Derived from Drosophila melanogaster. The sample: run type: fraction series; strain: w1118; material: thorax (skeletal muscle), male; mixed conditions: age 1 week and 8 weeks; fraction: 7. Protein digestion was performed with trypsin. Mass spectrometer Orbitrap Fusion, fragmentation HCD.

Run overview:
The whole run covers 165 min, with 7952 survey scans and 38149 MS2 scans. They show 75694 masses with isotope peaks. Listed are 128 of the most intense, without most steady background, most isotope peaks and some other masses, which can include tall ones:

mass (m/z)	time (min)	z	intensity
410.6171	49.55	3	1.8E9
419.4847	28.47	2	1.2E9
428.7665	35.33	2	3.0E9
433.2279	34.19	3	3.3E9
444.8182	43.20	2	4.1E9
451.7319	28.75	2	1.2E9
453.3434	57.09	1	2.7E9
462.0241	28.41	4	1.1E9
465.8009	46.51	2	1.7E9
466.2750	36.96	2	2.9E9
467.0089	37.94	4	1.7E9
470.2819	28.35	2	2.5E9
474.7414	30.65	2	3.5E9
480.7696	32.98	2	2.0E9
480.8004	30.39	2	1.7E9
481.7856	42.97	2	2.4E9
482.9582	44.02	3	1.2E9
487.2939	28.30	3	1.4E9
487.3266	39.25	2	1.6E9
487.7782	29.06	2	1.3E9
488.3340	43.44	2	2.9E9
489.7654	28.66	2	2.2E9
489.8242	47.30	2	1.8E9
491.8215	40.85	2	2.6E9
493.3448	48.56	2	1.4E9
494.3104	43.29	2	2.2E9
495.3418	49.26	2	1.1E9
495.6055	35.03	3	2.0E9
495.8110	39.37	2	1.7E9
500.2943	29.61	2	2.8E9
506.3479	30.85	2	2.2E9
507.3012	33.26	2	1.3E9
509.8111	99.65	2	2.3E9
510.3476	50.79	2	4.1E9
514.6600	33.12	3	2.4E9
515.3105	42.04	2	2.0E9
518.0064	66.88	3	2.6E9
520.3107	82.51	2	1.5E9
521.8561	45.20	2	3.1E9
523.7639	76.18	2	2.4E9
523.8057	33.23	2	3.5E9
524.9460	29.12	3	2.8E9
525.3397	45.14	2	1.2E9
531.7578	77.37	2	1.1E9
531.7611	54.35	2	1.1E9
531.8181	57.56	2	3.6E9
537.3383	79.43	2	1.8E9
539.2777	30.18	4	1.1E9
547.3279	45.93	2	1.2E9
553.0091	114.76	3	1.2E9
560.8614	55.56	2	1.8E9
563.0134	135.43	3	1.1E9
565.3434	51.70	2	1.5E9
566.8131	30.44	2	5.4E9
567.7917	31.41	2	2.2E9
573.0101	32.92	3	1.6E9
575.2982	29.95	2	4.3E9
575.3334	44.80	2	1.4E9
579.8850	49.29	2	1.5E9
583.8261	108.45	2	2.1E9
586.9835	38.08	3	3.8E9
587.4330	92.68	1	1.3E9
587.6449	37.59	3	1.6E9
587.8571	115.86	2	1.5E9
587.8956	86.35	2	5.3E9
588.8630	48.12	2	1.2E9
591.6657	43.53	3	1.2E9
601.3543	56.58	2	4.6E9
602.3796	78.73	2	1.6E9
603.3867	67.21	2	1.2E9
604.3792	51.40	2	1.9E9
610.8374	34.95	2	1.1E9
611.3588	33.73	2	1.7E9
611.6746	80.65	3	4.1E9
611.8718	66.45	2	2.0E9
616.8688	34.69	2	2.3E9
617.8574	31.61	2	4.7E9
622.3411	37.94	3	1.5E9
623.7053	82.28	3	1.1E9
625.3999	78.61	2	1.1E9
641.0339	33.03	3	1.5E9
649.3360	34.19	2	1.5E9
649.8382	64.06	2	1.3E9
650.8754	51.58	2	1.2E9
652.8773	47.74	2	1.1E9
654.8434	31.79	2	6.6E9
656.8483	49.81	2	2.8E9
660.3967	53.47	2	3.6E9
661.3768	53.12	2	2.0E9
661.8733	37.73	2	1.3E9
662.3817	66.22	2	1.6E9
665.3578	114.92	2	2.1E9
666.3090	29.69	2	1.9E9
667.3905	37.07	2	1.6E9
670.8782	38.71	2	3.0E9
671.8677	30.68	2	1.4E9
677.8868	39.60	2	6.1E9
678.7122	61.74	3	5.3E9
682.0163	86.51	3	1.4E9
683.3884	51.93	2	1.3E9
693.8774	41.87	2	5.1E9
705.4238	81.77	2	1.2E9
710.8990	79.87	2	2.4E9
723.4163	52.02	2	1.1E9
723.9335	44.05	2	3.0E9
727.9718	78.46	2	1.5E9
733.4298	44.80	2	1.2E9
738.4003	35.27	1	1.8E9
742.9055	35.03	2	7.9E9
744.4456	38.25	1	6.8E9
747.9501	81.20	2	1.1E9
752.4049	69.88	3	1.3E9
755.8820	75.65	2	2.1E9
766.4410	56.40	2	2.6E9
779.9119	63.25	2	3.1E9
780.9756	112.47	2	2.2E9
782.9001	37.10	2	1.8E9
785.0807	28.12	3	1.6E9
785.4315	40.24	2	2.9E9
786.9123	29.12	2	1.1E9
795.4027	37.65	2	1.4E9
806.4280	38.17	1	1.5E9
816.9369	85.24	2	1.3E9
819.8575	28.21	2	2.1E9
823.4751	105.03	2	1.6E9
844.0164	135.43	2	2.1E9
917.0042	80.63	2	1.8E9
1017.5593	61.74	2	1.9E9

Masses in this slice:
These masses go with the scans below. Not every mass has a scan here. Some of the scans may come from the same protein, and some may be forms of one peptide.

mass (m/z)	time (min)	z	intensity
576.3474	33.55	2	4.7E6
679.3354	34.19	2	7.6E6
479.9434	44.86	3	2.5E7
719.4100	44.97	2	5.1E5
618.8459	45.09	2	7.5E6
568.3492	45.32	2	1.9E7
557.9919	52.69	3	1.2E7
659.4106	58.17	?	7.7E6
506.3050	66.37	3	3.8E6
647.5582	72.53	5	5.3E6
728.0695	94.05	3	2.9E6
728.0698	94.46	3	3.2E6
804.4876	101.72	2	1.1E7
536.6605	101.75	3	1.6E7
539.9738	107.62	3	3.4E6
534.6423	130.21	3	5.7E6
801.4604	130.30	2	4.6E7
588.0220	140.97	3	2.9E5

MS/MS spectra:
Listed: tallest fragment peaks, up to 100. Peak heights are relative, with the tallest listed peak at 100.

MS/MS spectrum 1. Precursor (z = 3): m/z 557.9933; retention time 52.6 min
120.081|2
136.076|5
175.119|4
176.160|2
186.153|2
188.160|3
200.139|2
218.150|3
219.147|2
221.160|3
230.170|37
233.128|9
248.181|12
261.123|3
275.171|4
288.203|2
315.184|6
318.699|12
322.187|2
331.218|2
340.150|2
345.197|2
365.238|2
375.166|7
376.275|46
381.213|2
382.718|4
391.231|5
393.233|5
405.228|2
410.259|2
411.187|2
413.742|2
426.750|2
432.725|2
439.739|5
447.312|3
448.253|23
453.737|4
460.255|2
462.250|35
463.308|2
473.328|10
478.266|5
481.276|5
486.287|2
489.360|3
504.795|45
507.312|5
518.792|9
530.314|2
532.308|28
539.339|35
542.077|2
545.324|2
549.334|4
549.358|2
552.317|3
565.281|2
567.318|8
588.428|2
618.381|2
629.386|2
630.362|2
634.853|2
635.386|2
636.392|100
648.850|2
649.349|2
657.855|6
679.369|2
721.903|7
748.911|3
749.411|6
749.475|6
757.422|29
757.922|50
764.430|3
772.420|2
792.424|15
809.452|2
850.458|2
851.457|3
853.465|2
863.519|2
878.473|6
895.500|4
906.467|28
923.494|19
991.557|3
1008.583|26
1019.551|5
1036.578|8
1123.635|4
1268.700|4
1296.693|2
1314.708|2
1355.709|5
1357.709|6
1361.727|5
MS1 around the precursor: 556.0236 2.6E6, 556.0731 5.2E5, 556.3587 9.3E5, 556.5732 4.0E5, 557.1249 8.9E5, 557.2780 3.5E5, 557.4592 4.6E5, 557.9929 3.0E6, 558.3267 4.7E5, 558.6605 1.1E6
Ranking: {"[+229.1629]-YRPYNIPYK[+229.1629]": "secure, 99%"}
Explained peaks:
- y3, 636.392
- y1, 376.275
- whole tag, 230.170
- b5^2, 462.250
- y2, 539.339
- b2-NH3, 532.308
- b5-NH3, 906.467
- a6, 1008.583
- b5, 923.494
- b4-NH3, 792.424
- y3^2, 318.699
- internal-PY-CO, 233.128
- b6^2, 518.792
- b6, 1036.578
- b7^2, 567.318
- internal-PYN, 375.166
- b3-NH3^2, 315.184
- y4, 749.475
- b6-NH3, 1019.551
- imm Y, 136.076
- b1, 393.233
- y7, 1123.635
- b2, 549.334
- b2^2, 275.171
- b5-NH3^2, 453.737
- a5, 895.500
- a8, 1268.700
- internal-PY, 261.123
- p-NH3^3, 552.317
- b4^2, 405.228
- b4, 809.452
- a1, 365.238
- y3-H2O, 618.381
- b8^2+i, 649.349
- y5, 863.519
- b8, 1296.693
- b8^2, 648.850

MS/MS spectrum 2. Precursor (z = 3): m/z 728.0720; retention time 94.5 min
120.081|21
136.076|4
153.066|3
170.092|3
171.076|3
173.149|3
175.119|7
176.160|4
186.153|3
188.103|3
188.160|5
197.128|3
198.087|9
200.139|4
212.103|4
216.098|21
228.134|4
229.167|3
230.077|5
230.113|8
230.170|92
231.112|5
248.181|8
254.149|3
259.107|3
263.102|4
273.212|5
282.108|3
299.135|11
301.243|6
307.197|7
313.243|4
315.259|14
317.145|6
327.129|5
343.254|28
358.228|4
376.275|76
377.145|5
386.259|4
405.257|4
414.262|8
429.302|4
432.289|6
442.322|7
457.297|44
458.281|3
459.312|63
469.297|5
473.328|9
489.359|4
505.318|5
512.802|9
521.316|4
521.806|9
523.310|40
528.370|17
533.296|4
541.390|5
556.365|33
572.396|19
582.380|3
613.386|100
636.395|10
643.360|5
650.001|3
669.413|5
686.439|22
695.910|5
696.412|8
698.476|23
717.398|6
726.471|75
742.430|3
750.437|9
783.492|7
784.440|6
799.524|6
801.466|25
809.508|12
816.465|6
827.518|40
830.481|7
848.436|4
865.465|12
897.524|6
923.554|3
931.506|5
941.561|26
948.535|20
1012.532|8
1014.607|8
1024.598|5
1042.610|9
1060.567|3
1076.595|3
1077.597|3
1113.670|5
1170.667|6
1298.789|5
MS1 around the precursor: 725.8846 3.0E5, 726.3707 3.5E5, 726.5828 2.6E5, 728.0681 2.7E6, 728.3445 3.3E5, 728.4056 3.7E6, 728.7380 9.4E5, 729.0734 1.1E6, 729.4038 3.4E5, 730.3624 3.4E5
Ranking: {"[+229.1629]-LNVGLTNTQFDNLM[+15.9949]K[+229.1629]": "secure, 99%"}
Explained peaks:
- b4, 613.386
- whole tag, 230.170
- y1, 376.275
- b5, 726.471
- y2-CH4SO, 459.312
- b2, 457.297
- b6, 827.518
- y2, 523.310
- b3, 556.365
- b1, 343.254
- b7, 941.561
- y5-CH4SO, 801.466
- a5, 698.476
- y4-CH4SO, 686.439
- imm F, 120.081
- internal-TN, 216.098
- y6-CH4SO, 948.535
- y3-CH4SO, 572.396
- a3, 528.370
- a1, 315.259
- b6-H2O, 809.508
- y5, 865.465
- internal-TNT-H2O, 299.135
- y3, 636.395
- y4, 750.437
- internal-TN-H2O, 198.087
- b8, 1042.610
- internal-TQ, 230.113
- a8, 1014.607
- y6, 1012.532
- b9, 1170.667
- internal-TNT, 317.145
- a6, 799.524
- b8-H2O, 1024.598
- internal-DN, 230.077
- internal-FDN, 377.145
- internal-NL-CO, 200.139
- internal-FD, 263.102
- internal-TQ-H2O, 212.103
- a2, 429.302
- y5-NH3, 848.436
- internal-NL, 228.134
- internal-TN-CO, 188.103
- y7-CH4SO+i, 1077.597
- y7-CH4SO, 1076.595
- b7-H2O, 923.554

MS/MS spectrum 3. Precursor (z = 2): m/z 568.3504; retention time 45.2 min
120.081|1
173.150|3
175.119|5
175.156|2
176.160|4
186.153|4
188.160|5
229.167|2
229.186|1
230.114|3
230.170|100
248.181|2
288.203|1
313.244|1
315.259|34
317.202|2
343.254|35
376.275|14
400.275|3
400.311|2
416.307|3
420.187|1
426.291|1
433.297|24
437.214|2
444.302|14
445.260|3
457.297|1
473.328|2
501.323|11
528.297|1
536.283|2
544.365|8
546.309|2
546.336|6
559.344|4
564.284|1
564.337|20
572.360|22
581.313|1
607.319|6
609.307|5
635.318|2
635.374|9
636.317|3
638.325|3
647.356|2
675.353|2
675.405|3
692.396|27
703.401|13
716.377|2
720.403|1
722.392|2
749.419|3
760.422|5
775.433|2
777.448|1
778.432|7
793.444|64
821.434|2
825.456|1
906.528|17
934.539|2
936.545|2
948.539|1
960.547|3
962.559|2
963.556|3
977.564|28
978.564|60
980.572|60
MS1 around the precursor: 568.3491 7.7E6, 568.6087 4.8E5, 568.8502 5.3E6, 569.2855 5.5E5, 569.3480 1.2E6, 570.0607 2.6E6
Ranking: {"[+229.1629]-ITGAMGK[+229.1629]": "secure, 99%"}
Explained peaks:
- whole tag, 230.170
- y6, 793.444
- b1, 343.254
- a1, 315.259
- y5, 692.396
- y2, 433.297
- b4, 572.360
- y3, 564.337
- b2, 444.302
- y1, 376.275
- b5, 703.401
- b3, 501.323
- y4, 635.374
- a4, 544.365
- b6, 760.422
- p-H2O^2, 559.344
- a5, 675.405
- a2, 416.307
- internal-TGA, 230.114
- y6-H2O, 775.433
- a3, 473.328
- b2-H2O, 426.291

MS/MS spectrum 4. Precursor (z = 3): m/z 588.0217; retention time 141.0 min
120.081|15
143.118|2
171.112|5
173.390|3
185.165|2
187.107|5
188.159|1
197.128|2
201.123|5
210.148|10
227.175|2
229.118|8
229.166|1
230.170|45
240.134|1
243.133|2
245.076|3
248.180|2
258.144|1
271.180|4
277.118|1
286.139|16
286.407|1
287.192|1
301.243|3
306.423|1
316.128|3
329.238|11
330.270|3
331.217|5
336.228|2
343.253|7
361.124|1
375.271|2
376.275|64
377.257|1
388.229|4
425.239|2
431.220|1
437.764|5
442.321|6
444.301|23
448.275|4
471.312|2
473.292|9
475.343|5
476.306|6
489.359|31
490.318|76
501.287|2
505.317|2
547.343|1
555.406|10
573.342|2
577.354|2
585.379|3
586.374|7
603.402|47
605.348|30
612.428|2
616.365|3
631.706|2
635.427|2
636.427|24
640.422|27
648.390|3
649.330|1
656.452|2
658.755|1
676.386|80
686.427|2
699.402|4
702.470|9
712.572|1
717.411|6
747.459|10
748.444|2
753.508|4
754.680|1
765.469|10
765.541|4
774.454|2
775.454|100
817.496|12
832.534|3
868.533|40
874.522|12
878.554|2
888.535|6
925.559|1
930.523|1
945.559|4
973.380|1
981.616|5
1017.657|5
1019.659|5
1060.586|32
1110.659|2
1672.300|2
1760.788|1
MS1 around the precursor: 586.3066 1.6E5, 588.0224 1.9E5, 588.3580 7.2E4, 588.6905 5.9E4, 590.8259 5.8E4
Ranking: {"[+229.1629]-VFEAVVADVLNK[+229.1629]": "secure, 99%"}
Explained peaks:
- b5, 775.454
- b4, 676.386
- y2, 490.318
- y1, 376.275
- y3, 603.402
- whole tag, 230.170
- b8, 1060.586
- b3, 605.348
- internal-VAD, 286.139
- imm F, 120.081
- y5, 817.496
- b6, 874.522
- b1, 329.238
- a5, 747.459
- y4, 702.470
- y2-NH3, 473.292
- y3-NH3, 586.374
- y6, 888.535
- b2, 476.306
- y11^2, 717.411
- internal-AV, 171.112
- b7, 945.559
- a1, 301.243
- a4, 648.390
- a3, 577.354
- internal-AV-CO, 143.118
- internal-FE, 277.118

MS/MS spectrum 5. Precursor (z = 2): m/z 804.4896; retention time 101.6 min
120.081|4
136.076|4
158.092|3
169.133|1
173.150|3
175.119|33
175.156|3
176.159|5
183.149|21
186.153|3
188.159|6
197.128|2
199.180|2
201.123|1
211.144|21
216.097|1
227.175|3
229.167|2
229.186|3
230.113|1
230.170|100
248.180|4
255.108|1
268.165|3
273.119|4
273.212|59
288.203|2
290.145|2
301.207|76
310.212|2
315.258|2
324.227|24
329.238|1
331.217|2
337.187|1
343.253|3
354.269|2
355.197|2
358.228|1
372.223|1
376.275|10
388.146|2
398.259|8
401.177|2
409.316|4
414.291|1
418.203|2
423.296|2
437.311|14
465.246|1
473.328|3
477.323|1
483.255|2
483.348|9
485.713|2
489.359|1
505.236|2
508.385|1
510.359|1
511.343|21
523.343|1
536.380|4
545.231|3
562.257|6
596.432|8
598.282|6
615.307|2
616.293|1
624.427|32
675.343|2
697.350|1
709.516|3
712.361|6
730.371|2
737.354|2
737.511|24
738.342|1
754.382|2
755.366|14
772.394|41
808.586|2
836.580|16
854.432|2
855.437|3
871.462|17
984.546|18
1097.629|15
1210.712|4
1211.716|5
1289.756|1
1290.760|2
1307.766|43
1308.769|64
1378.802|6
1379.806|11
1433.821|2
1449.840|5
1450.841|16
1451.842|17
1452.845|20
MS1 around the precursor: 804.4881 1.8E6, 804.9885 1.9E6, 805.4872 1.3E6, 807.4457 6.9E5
Ranking: {"[+229.1629]-APIIIVPIGSQDR": "secure, 99%"}
Explained peaks:
- whole tag, 230.170
- b1, 301.207
- y12+i, 1308.769
- a1, 273.212
- y12, 1307.766
- y7, 772.394
- y1, 175.119
- b4, 624.427
- b5, 737.511
- internal-PII, 324.227
- internal-PI, 211.144
- b3, 511.343
- internal-PI-CO, 183.149
- y9, 984.546
- y8, 871.462
- b6, 836.580
- y10, 1097.629
- y7-NH3, 755.366
- internal-PIII, 437.311
- a3, 483.348
- b2, 398.259
- a4, 596.432
- internal-PIGSQD, 598.282
- y5, 562.257
- y11+i, 1211.716
- internal-PIIIV, 536.380
- y11, 1210.712
- y2-NH3, 273.119
- y1-NH3, 158.092
- internal-PIG, 268.165
- internal-II, 227.175
- a5, 709.516
- y5-NH3, 545.231
- y8-NH3+i, 855.437
- y8-NH3, 854.432
- internal-IIVP, 423.296
- y4, 505.236
- a6, 808.586
- y2, 290.145
- internal-PIGS, 355.197
- y3-NH3, 401.177
- internal-IVP, 310.212
- internal-II-CO, 199.180
- internal-VP, 197.128
- y6, 675.343
- y3, 418.203
- y7-H2O, 754.382
- internal-PIGSQ, 483.255
- internal-GSQD, 388.146
- internal-VP-CO, 169.133
- internal-SQ, 216.097
- y12-H2O, 1289.756

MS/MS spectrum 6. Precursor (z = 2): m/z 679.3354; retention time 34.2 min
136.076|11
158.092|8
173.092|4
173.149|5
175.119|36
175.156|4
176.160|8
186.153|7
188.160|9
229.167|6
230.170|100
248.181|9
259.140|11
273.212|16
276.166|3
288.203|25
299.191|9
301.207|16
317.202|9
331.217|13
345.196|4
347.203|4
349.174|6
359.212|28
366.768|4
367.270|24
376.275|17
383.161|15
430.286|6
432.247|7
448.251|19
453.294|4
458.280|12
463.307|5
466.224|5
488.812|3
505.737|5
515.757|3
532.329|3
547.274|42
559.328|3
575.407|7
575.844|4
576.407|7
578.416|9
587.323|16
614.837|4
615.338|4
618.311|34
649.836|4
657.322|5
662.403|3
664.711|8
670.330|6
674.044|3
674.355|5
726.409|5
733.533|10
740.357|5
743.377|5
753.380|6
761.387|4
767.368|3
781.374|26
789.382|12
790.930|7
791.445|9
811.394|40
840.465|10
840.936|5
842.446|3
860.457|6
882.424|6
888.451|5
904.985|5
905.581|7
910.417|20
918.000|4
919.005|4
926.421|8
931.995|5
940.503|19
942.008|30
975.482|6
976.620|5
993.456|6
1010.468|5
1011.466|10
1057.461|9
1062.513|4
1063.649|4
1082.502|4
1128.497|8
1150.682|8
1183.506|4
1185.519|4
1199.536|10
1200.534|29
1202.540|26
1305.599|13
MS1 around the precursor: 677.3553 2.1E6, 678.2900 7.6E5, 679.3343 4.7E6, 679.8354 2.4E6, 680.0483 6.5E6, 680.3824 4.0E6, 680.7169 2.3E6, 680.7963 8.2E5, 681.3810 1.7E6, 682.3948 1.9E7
Ranking: {"[+229.1629]-AMDAYETATR": "secure, 99%"}
Explained peaks:
- whole tag, 230.170
- b3, 547.274
- y7, 811.394
- y1, 175.119
- b4, 618.311
- b5, 781.374
- b6, 910.417
- y4, 448.251
- a1, 273.212
- b1, 301.207
- imm Y, 136.076
- y2-NH3, 259.140
- b7, 1011.466
- y9, 1057.461
- y8, 926.421
- y1-NH3, 158.092
- b2, 432.247
- a5, 753.380
- b7-H2O, 993.456
- a6, 882.424
- p-H2O^2, 670.330
- y6, 740.357
- b8, 1082.502
- y3, 347.203
- y2, 276.166

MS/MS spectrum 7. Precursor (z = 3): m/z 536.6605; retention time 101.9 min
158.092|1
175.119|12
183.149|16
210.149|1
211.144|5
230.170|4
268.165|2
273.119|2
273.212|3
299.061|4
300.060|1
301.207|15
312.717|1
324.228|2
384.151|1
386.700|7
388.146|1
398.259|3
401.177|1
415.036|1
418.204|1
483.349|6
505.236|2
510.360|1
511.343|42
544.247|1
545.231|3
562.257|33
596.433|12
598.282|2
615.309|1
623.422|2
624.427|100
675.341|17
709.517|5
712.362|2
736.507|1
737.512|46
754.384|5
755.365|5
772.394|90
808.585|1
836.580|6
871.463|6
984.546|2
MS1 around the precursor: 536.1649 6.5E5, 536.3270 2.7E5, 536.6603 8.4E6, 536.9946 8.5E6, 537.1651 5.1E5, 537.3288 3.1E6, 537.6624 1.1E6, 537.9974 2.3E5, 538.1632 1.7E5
The same neutral mass as scan 5, in a different charge state and at about the same time. The peaks in common include scan 5's y1, y3, y4, y5, y6, y7, y8 and y9.
Ranking: {"[+229.1629]-APIIIVPIGSQDR": "secure, 99%"}
Explained peaks:
- b4, 624.427
- y7, 772.394
- b5, 737.512
- b3, 511.343
- y5, 562.257
- y6, 675.341
- internal-PI-CO, 183.149
- b1, 301.207
- y1, 175.119
- a4, 596.433
- y7^2, 386.700
- y8, 871.463
- a3, 483.349
- b6, 836.580
- internal-PI, 211.144
- y7-H2O, 754.384
- y7-NH3, 755.365
- a5, 709.517
- whole tag, 230.170
- b2, 398.259
- a1, 273.212
- y5-NH3, 545.231
- internal-PII, 324.228
- y4, 505.236
- internal-PIGSQD, 598.282
- y9, 984.546
- y2-NH3, 273.119
- internal-PIG, 268.165
- y1-NH3, 158.092
- internal-GSQD, 388.146
- y3-NH3, 401.177
- a6, 808.585
- y5-H2O, 544.247
- y3, 418.204

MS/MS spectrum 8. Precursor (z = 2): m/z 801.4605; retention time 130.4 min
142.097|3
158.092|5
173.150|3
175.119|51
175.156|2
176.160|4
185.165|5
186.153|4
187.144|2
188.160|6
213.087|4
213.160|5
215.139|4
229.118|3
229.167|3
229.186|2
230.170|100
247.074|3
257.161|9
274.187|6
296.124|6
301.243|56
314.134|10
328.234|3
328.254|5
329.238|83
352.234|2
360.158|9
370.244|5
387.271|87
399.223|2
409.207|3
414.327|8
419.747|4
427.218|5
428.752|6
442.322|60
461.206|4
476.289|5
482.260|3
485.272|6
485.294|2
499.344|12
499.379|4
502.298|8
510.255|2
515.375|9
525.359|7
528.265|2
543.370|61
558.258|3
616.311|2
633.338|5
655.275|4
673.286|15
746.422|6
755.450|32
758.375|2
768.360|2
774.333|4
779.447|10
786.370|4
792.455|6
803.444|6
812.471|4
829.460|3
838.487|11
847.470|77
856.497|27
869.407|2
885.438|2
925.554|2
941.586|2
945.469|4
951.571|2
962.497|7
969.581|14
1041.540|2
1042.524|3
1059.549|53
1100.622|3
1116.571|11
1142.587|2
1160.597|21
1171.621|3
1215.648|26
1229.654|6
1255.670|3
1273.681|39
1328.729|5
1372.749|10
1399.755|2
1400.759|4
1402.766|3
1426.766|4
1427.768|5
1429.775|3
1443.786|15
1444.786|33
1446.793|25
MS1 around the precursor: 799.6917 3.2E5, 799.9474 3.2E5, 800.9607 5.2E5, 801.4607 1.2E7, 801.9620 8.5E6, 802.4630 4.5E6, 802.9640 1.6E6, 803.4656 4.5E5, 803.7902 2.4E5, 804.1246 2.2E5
Ranking: {"[+229.1629]-VLTPDTLMDLVR": "secure, 99%"}
Explained peaks:
- whole tag, 230.170
- y3, 387.271
- b1, 329.238
- y7, 847.470
- b3, 543.370
- b2, 442.322
- a1, 301.243
- y9, 1059.549
- y1, 175.119
- y11, 1273.681
- b5, 755.450
- b6, 856.497
- b9, 1215.648
- y10, 1160.597
- internal-PDTLMD, 673.286
- b7, 969.581
- b6-H2O, 838.487
- internal-TPD, 314.134
- y2-NH3, 257.161
- a3, 515.375
- internal-LMD, 360.158
- a2, 414.327
- y4, 502.298
- y8, 962.497
- b3-H2O, 525.359
- y2, 274.187
- p-H2O^2, 792.455
- y4-NH3, 485.272
- internal-TPD-H2O, 296.124
- y6, 746.422
- b10, 1328.729
- y3-NH3, 370.244
- y1-NH3, 158.092
- internal-LV-CO, 185.165
- internal-LTPD, 427.218
- y5, 633.338
- internal-LV, 213.160
- internal-PD, 213.087
- y8-NH3, 945.469
- internal-LT, 215.139
- internal-DTLM, 461.206
- internal-MD, 247.074
- b8, 1100.622
- internal-DL, 229.118
- internal-PDTLM, 558.258
- y9-NH3, 1042.524
- y7-H2O, 829.460
- y11-H2O, 1255.670
- internal-LT-CO, 187.144
- b7-H2O, 951.571
- a7, 941.586
- y9-H2O, 1041.540
- y5-NH3, 616.311
- y10-H2O, 1142.587

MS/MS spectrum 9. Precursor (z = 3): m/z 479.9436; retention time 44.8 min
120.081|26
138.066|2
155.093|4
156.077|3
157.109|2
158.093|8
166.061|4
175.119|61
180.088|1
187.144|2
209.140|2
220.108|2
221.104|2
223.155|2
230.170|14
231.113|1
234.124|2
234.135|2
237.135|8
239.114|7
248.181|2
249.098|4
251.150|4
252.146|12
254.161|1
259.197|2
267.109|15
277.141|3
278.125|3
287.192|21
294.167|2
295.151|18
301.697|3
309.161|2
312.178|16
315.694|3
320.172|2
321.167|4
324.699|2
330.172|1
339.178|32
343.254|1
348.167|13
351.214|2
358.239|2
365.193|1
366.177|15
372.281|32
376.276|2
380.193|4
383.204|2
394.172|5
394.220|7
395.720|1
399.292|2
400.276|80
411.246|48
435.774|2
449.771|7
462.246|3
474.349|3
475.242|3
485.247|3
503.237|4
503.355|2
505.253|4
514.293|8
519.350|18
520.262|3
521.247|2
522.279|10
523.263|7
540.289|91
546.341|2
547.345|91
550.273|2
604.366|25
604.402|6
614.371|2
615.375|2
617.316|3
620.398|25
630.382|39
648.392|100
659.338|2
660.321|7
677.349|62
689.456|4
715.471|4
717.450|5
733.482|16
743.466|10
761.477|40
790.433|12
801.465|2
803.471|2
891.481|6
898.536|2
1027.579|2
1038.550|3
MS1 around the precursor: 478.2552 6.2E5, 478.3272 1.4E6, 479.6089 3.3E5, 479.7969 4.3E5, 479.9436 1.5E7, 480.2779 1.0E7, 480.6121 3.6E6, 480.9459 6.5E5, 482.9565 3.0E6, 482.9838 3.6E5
Ranking: {"[+229.1629]-GIFTLHEVHR": "secure, 99%"}
Explained peaks:
- b4, 648.392
- b3, 547.345
- y4, 540.289
- b2, 400.276
- y5, 677.349
- y1, 175.119
- y3, 411.246
- b5, 761.477
- b4-H2O, 630.382
- a2, 372.281
- y5^2, 339.178
- imm F, 120.081
- a4, 620.398
- b1, 287.192
- a3, 519.350
- y2-NH3, 295.151
- a5, 733.482
- y2, 312.178
- internal-HEV, 366.177
- internal-HE, 267.109
- whole tag, 230.170
- internal-HEV-H2O, 348.167
- y6, 790.433
- y4-H2O, 522.279
- b5-H2O, 743.466
- internal-VH, 237.135
- y1-NH3, 158.093
- b7^2, 514.293
- y3-NH3, 394.220
- internal-HE-CO, 239.114
- b6^2, 449.771
- y5-NH3, 660.321
- y4-NH3, 523.263
- y7, 891.481
- internal-HE-H2O, 249.098
- internal-LH, 251.150
- internal-HEVH, 503.237
- internal-LHE, 380.193
- y8, 1038.550
- a1, 259.197
- internal-VH-CO, 209.140
- internal-LH-CO, 223.155
- y2-H2O, 294.167
- b7, 1027.579
- b6, 898.536
- y1-H2O, 157.109
- y5-H2O, 659.338
- y6^2, 395.720
- y5-H2O^2, 330.172

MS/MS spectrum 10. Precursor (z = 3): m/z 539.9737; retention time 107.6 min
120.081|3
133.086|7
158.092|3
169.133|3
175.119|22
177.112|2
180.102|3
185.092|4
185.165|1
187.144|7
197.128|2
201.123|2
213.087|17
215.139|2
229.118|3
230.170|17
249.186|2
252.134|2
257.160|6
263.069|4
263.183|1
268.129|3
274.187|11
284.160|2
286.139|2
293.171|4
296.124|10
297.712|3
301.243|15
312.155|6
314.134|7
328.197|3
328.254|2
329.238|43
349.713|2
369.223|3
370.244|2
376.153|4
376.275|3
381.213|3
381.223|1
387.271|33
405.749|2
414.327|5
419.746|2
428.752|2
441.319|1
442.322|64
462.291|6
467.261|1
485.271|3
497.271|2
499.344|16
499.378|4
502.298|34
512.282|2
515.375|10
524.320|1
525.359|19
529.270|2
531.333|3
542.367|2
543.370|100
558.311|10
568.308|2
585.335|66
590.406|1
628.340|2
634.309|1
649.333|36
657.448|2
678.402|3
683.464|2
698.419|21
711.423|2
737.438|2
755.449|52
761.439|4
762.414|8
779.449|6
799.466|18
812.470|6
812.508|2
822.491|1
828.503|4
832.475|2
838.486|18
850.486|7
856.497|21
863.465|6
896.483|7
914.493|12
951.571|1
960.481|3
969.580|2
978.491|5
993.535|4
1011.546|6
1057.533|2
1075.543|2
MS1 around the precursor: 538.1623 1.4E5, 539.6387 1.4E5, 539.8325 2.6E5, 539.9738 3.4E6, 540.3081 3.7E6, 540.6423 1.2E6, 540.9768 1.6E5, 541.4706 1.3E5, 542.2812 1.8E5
Compared with scan 8, the neutral mass is about 15.99 Da heavier. Recurring here: scan 8's b3, b5, b6, b7, y1, y2, y3 and y4. Moved by the same mass: that scan's y5 to 649.333, y6 to 762.414, y7 to 863.465, y8 to 978.491, y9 to 1075.543.
Ranking: {"[+229.1629]-VLTPDTLM[+15.9949]DLVR": "secure, 99%"}
Explained peaks:
- b3, 543.370
- y5-CH4SO, 585.335
- b2, 442.322
- b5, 755.449
- b1, 329.238
- y5, 649.333
- y4, 502.298
- y3, 387.271
- y1, 175.119
- b6, 856.497
- y6-CH4SO, 698.419
- b3-H2O, 525.359
- y7-CH4SO, 799.466
- b6-H2O, 838.486
- internal-PD, 213.087
- whole tag, 230.170
- a1, 301.243
- y8-CH4SO, 914.493
- y2, 274.187
- internal-TPD-H2O, 296.124
- a3, 515.375
- y6, 762.414
- internal-LT-CO, 187.144
- internal-TPD, 314.134
- y7, 863.465
- y2-NH3, 257.160
- y9-CH4SO, 1011.546
- a2, 414.327
- y8, 978.491
- internal-LM[+15.9949]D, 376.153
- internal-PD-CO, 185.092
- a6, 828.503
- internal-M[+15.9949]D, 263.069
- y8-H2O, 960.481
- internal-DL, 229.118
- y1-NH3, 158.092
- y4-NH3, 485.271
- b7, 969.580
- internal-LT, 215.139
- y9-H2O^2, 529.270
- y3-NH3, 370.244
- internal-DL-CO, 201.123
- b5-H2O, 737.438
- internal-LT-H2O, 197.128
- y9-H2O, 1057.533
- y9, 1075.543
- b7-H2O, 951.571

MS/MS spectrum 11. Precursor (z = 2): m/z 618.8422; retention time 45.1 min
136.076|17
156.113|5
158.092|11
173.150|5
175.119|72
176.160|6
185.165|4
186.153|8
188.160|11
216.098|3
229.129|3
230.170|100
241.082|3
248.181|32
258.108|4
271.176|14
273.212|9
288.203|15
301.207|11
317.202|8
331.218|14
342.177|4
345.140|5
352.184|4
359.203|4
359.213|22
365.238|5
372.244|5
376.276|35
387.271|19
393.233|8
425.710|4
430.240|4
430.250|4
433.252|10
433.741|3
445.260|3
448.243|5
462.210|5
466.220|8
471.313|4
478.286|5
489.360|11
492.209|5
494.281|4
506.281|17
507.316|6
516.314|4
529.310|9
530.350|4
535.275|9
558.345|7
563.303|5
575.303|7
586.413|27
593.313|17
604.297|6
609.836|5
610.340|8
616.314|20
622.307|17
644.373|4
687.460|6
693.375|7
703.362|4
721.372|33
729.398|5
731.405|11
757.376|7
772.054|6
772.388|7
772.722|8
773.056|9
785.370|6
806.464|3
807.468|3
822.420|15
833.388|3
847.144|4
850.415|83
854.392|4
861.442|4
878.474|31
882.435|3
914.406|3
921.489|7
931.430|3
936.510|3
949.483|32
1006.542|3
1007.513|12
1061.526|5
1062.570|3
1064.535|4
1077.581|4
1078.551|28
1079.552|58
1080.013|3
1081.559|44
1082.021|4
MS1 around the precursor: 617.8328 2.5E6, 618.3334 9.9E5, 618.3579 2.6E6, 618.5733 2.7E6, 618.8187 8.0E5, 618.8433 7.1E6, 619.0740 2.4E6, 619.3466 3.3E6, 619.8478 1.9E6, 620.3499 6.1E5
Ranking: {"[+229.1629]-EFSQEVIR": "secure, 99%"}
Explained peaks:
- whole tag, 230.170
- b5, 850.415
- y1, 175.119
- b4, 721.372
- b6, 949.483
- y7, 878.474
- b1, 359.213
- y3, 387.271
- b3, 593.313
- b2, 506.281
- a5, 822.420
- y2, 288.203
- a1, 331.218
- y2-NH3, 271.176
- y1-NH3, 158.092
- y6, 731.405
- a6, 921.489
- a4, 693.375
- b3-H2O, 575.303
- p-H2O^2, 609.836
- a2, 478.286
- internal-FSQE, 492.209
- internal-SQE, 345.140
- b4-H2O, 703.362
- y7-NH3, 861.442
- y5, 644.373
- y4, 516.314
- b7, 1062.570
- b5-NH3, 833.388

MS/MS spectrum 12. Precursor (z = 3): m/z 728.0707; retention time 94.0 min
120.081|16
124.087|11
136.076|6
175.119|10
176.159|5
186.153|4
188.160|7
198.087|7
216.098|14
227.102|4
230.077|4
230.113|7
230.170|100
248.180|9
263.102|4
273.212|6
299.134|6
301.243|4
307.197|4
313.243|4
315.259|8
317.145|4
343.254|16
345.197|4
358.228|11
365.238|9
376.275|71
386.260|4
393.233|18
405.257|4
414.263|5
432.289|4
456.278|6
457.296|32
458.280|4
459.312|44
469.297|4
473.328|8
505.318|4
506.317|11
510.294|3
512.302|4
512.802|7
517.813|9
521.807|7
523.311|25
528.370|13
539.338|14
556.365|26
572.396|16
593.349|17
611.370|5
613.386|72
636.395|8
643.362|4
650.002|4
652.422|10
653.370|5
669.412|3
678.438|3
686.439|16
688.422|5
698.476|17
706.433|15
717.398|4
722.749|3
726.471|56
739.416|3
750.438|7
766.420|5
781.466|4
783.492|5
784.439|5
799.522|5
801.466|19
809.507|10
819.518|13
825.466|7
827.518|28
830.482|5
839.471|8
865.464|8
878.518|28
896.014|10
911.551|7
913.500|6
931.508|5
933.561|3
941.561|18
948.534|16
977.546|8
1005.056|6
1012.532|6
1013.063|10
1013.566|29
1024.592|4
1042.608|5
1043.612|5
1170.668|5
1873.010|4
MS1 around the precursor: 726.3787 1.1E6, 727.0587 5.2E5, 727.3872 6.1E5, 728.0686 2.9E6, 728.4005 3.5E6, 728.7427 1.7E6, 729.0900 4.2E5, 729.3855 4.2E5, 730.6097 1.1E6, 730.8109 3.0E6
The same precursor as scan 2 and at about the same time. Recurring here: scan 2's b8, b9, y1, y2, y3, y4, y5 and y6.
Ranking: {"[+229.1629]-LNVGLTNTQFDNLM[+15.9949]K[+229.1629]": "secure, 99%"}
Explained peaks:
- whole tag, 230.170
- b4, 613.386
- y1, 376.275
- b5, 726.471
- y2-CH4SO, 459.312
- b2, 457.296
- b6, 827.518
- b3, 556.365
- y2, 523.311
- y5-CH4SO, 801.466
- b7, 941.561
- a5, 698.476
- y6-CH4SO, 948.534
- b1, 343.254
- y4-CH4SO, 686.439
- imm F, 120.081
- y3-CH4SO, 572.396
- b3-NH3, 539.338
- a3, 528.370
- b6-H2O, 809.507
- a1, 315.259
- y5, 865.464
- y3, 636.395
- y4, 750.438
- y6, 1012.532
- internal-TNT-H2O, 299.134
- b8, 1042.608
- b8+i, 1043.612
- b9, 1170.668
- a6, 799.522
- internal-TNT, 317.145
- b8-H2O, 1024.592

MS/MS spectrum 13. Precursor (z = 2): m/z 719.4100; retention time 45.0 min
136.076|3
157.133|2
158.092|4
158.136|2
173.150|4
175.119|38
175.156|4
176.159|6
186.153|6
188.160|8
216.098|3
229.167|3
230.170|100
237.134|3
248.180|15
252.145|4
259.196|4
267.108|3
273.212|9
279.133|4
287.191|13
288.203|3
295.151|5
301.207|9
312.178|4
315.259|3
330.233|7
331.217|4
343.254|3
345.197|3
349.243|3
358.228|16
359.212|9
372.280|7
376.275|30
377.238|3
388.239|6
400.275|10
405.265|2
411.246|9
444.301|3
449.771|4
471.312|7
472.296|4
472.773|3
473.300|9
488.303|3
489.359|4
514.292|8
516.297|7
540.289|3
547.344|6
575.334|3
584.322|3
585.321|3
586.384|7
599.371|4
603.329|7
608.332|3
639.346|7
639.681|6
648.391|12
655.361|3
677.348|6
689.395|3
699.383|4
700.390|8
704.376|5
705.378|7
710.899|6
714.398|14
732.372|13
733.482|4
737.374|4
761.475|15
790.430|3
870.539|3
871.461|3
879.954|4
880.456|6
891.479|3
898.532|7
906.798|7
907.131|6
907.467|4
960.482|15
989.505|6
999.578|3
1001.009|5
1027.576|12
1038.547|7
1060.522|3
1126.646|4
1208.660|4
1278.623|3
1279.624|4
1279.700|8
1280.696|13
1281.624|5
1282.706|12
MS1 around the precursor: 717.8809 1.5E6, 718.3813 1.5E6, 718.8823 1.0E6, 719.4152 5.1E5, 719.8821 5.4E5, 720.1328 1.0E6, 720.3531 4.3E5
Same neutral mass as scan 9, at another charge and at about the same time. The peaks in common include that scan's y1, y2, y3, y4, y5, y6, y7 and y8.
Ranking: {"[+229.1629]-GIFTLHEVHR": "secure, 99%"}
Explained peaks:
- whole tag, 230.170
- y1, 175.119
- b5, 761.475
- b1, 287.191
- b7, 1027.576
- b4, 648.391
- b2, 400.275
- y3, 411.246
- b7^2, 514.292
- a2, 372.280
- y8, 1038.547
- b6, 898.532
- y5, 677.348
- b3, 547.344
- p-NH3^2, 710.899
- y2-NH3, 295.151
- b6^2, 449.771
- y1-NH3, 158.092
- b8, 1126.646
- a1, 259.196
- y2, 312.178
- a5, 733.482
- y7, 891.479
- a7, 999.578
- y4, 540.289
- a6, 870.539
- y6, 790.430

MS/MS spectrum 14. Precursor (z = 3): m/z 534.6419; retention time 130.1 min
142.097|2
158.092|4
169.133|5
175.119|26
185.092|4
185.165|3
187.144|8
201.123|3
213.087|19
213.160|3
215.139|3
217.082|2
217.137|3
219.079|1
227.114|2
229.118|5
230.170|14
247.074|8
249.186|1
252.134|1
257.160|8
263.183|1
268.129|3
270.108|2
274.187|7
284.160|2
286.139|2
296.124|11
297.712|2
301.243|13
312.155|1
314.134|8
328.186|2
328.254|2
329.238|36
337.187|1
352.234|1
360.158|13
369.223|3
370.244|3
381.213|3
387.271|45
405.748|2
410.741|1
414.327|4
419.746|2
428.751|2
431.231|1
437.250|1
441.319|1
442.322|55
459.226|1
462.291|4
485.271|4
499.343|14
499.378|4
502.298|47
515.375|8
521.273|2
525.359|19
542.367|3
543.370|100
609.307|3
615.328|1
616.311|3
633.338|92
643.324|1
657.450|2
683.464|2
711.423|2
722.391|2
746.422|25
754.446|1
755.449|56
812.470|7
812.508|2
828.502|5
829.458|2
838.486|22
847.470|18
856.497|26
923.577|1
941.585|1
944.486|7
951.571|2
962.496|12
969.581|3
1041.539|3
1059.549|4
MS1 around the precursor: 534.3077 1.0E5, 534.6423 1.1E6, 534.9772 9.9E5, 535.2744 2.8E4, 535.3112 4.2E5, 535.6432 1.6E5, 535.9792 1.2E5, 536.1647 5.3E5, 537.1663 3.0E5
The same neutral mass as scan 8, at another charge and at about the same time. Recurring here: scan 8's y2, y3, y4, y5, y6, y7, y8 and y9.
Ranking: {"[+229.1629]-VLTPDTLMDLVR": "secure, 99%"}
Explained peaks:
- b3, 543.370
- y5, 633.338
- b5, 755.449
- b2, 442.322
- y4, 502.298
- y3, 387.271
- b1, 329.238
- b6, 856.497
- y1, 175.119
- y6, 746.422
- b6-H2O, 838.486
- internal-PD, 213.087
- b3-H2O, 525.359
- y7, 847.470
- whole tag, 230.170
- internal-LMD, 360.158
- a1, 301.243
- y8, 962.496
- internal-TPD-H2O, 296.124
- internal-LT-CO, 187.144
- y2-NH3, 257.160
- internal-MD, 247.074
- internal-TPD, 314.134
- a3, 515.375
- y8-H2O, 944.486
- y2, 274.187
- internal-DL, 229.118
- a6, 828.502
- internal-PD-CO, 185.092
- a2, 414.327
- y4-NH3, 485.271
- y9, 1059.549
- y1-NH3, 158.092
- y3-NH3, 370.244
- internal-LV-CO, 185.165
- b7, 969.581
- internal-LT, 215.139
- y9-H2O, 1041.539
- internal-DL-CO, 201.123
- y5-NH3, 616.311
- internal-LV, 213.160
- internal-DT, 217.082
- b7-H2O, 951.571
- y9-H2O^2, 521.273
- internal-DLV, 328.186
- y7-H2O, 829.458
- internal-MD-CO, 219.079
- internal-MDLV, 459.226
- y5-H2O, 615.328
- a7, 941.585

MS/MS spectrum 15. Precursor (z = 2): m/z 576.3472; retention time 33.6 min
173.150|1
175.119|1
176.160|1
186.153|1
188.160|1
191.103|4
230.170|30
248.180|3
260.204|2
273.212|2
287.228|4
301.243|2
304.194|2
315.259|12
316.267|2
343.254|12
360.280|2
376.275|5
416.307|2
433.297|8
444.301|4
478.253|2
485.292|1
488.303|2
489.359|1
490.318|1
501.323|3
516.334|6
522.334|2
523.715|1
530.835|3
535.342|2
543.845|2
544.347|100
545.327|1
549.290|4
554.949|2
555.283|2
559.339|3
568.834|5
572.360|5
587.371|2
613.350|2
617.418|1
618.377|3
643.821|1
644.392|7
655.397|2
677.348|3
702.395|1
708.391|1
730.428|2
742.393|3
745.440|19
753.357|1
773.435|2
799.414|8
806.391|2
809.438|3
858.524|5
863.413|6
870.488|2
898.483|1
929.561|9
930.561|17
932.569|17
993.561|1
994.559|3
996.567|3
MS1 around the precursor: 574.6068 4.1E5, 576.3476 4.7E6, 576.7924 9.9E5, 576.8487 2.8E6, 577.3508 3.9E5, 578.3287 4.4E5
Relative to scan 3, the neutral mass is about 15.99 Da heavier. The peaks in common include that scan's b1, b2, b3, b4, y1 and y2. Moved by the same mass: that scan's y5 to 708.391, y6 to 809.438.
Ranking: {"[+229.1629]-ITGAM[+15.9949]GK[+229.1629]": "probable, 90%"}
Explained peaks:
- p-CH4SO^2, 544.347
- whole tag, 230.170
- y6-CH4SO, 745.440
- b1, 343.254
- a1, 315.259
- y2, 433.297
- y5-CH4SO, 644.392
- y3-CH4SO, 516.334
- y1, 376.275
- b4, 572.360
- b2, 444.301
- y6, 809.438
- b3, 501.323
- y4-CH4SO, 587.371
- b5-CH4SO, 655.397
- a2, 416.307
- y5, 708.391

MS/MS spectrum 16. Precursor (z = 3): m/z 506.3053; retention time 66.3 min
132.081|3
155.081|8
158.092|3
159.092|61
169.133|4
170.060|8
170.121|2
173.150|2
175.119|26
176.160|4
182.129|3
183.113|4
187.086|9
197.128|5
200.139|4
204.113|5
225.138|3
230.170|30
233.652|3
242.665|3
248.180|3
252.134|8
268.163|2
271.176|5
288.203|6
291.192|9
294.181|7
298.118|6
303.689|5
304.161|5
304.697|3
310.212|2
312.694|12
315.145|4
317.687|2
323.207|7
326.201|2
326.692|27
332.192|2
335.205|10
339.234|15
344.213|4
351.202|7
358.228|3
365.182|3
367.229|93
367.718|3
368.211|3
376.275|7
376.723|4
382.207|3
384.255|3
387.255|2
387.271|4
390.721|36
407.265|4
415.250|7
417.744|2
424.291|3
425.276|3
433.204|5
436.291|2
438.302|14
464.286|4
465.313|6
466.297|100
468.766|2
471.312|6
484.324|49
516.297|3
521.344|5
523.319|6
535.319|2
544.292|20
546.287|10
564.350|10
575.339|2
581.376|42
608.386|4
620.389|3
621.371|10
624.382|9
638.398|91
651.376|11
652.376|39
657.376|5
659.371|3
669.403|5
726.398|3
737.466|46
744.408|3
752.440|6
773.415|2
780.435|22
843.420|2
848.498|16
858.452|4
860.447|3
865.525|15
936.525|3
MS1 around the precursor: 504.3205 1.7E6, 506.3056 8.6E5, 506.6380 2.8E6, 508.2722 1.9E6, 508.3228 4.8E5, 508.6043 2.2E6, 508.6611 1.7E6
Ranking: {"[+229.1629]-HVWQVGPPVLR": "secure, 99%"}
Explained peaks:
- b2, 466.297
- b1, 367.229
- y6, 638.398
- imm W, 159.092
- y4, 484.324
- y7, 737.466
- y5, 581.376
- b3, 652.376
- b4^2, 390.721
- whole tag, 230.170
- b3^2, 326.692
- y1, 175.119
- b4, 780.435
- y8-NH3, 848.498
- y8, 865.525
- a1, 339.234
- a2, 438.302
- y6-NH3, 621.371
- y5-NH3, 564.350
- y5^2, 291.192
- a3, 624.382
- internal-GPP, 252.134
- internal-GP, 155.081
- internal-VGPP, 351.202
- internal-PPV, 294.181
- y2, 288.203
- a4, 752.440
- internal-PV, 197.128
- y2-NH3, 271.176
- y3, 387.271
- internal-PPVL, 407.265
- internal-WQ, 315.145
- internal-PV-CO, 169.133
- y1-NH3, 158.092
- y4^2, 242.665
- b4-NH3^2, 382.207
- b2^2, 233.652
- b6, 936.525
- internal-PVL, 310.212
- b3-H2O^2, 317.687
- b6^2, 468.766

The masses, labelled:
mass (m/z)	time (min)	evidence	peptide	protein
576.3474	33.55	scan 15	[+229.1629]-ITGAM[+15.9949]GK[+229.1629]	Vps13
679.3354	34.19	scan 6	[+229.1629]-AMDAYETATR	Vps13
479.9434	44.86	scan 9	[+229.1629]-GIFTLHEVHR	Vps13
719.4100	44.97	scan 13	[+229.1629]-GIFTLHEVHR	Vps13
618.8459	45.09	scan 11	[+229.1629]-EFSQEVIR	mbo
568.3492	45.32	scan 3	[+229.1629]-ITGAMGK[+229.1629]	Vps13
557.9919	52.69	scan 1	[+229.1629]-YRPYNIPYK[+229.1629]	Vps13
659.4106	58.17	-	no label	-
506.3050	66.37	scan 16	[+229.1629]-HVWQVGPPVLR	mbo
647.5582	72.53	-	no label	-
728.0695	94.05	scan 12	[+229.1629]-LNVGLTNTQFDNLM[+15.9949]K[+229.1629]	Vps13
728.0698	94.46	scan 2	[+229.1629]-LNVGLTNTQFDNLM[+15.9949]K[+229.1629]	Vps13
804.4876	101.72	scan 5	[+229.1629]-APIIIVPIGSQDR	Vps13
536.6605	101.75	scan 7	[+229.1629]-APIIIVPIGSQDR	Vps13
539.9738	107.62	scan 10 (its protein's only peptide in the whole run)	[+229.1629]-VLTPDTLM[+15.9949]DLVR	Eaat1 (rests on one peptide)
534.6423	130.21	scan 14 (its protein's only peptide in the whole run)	[+229.1629]-VLTPDTLMDLVR	Eaat1 (rests on one peptide)
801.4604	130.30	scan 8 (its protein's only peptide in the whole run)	[+229.1629]-VLTPDTLMDLVR	Eaat1 (rests on one peptide)
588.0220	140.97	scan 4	[+229.1629]-VFEAVVADVLNK[+229.1629]	Vps13

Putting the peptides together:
- Scans 1, 2, 3, 4, 5, 6, 7, 9, 12, 13 and 15: 7 peptides of Intermembrane lipid transfer protein Vps13 (Vps13, A1Z713). These scans cover residues 2-13, 284-298, 315-323, 1239-1248, 1257-1269, 1974-1983 and 3055-3061 of its 3321 residues.
- Scans 11 and 16: 2 peptides of Nuclear pore complex protein Nup88 (mbo, Q9GYU8). These scans cover residues 175-185 and 620-627 of its 702 residues.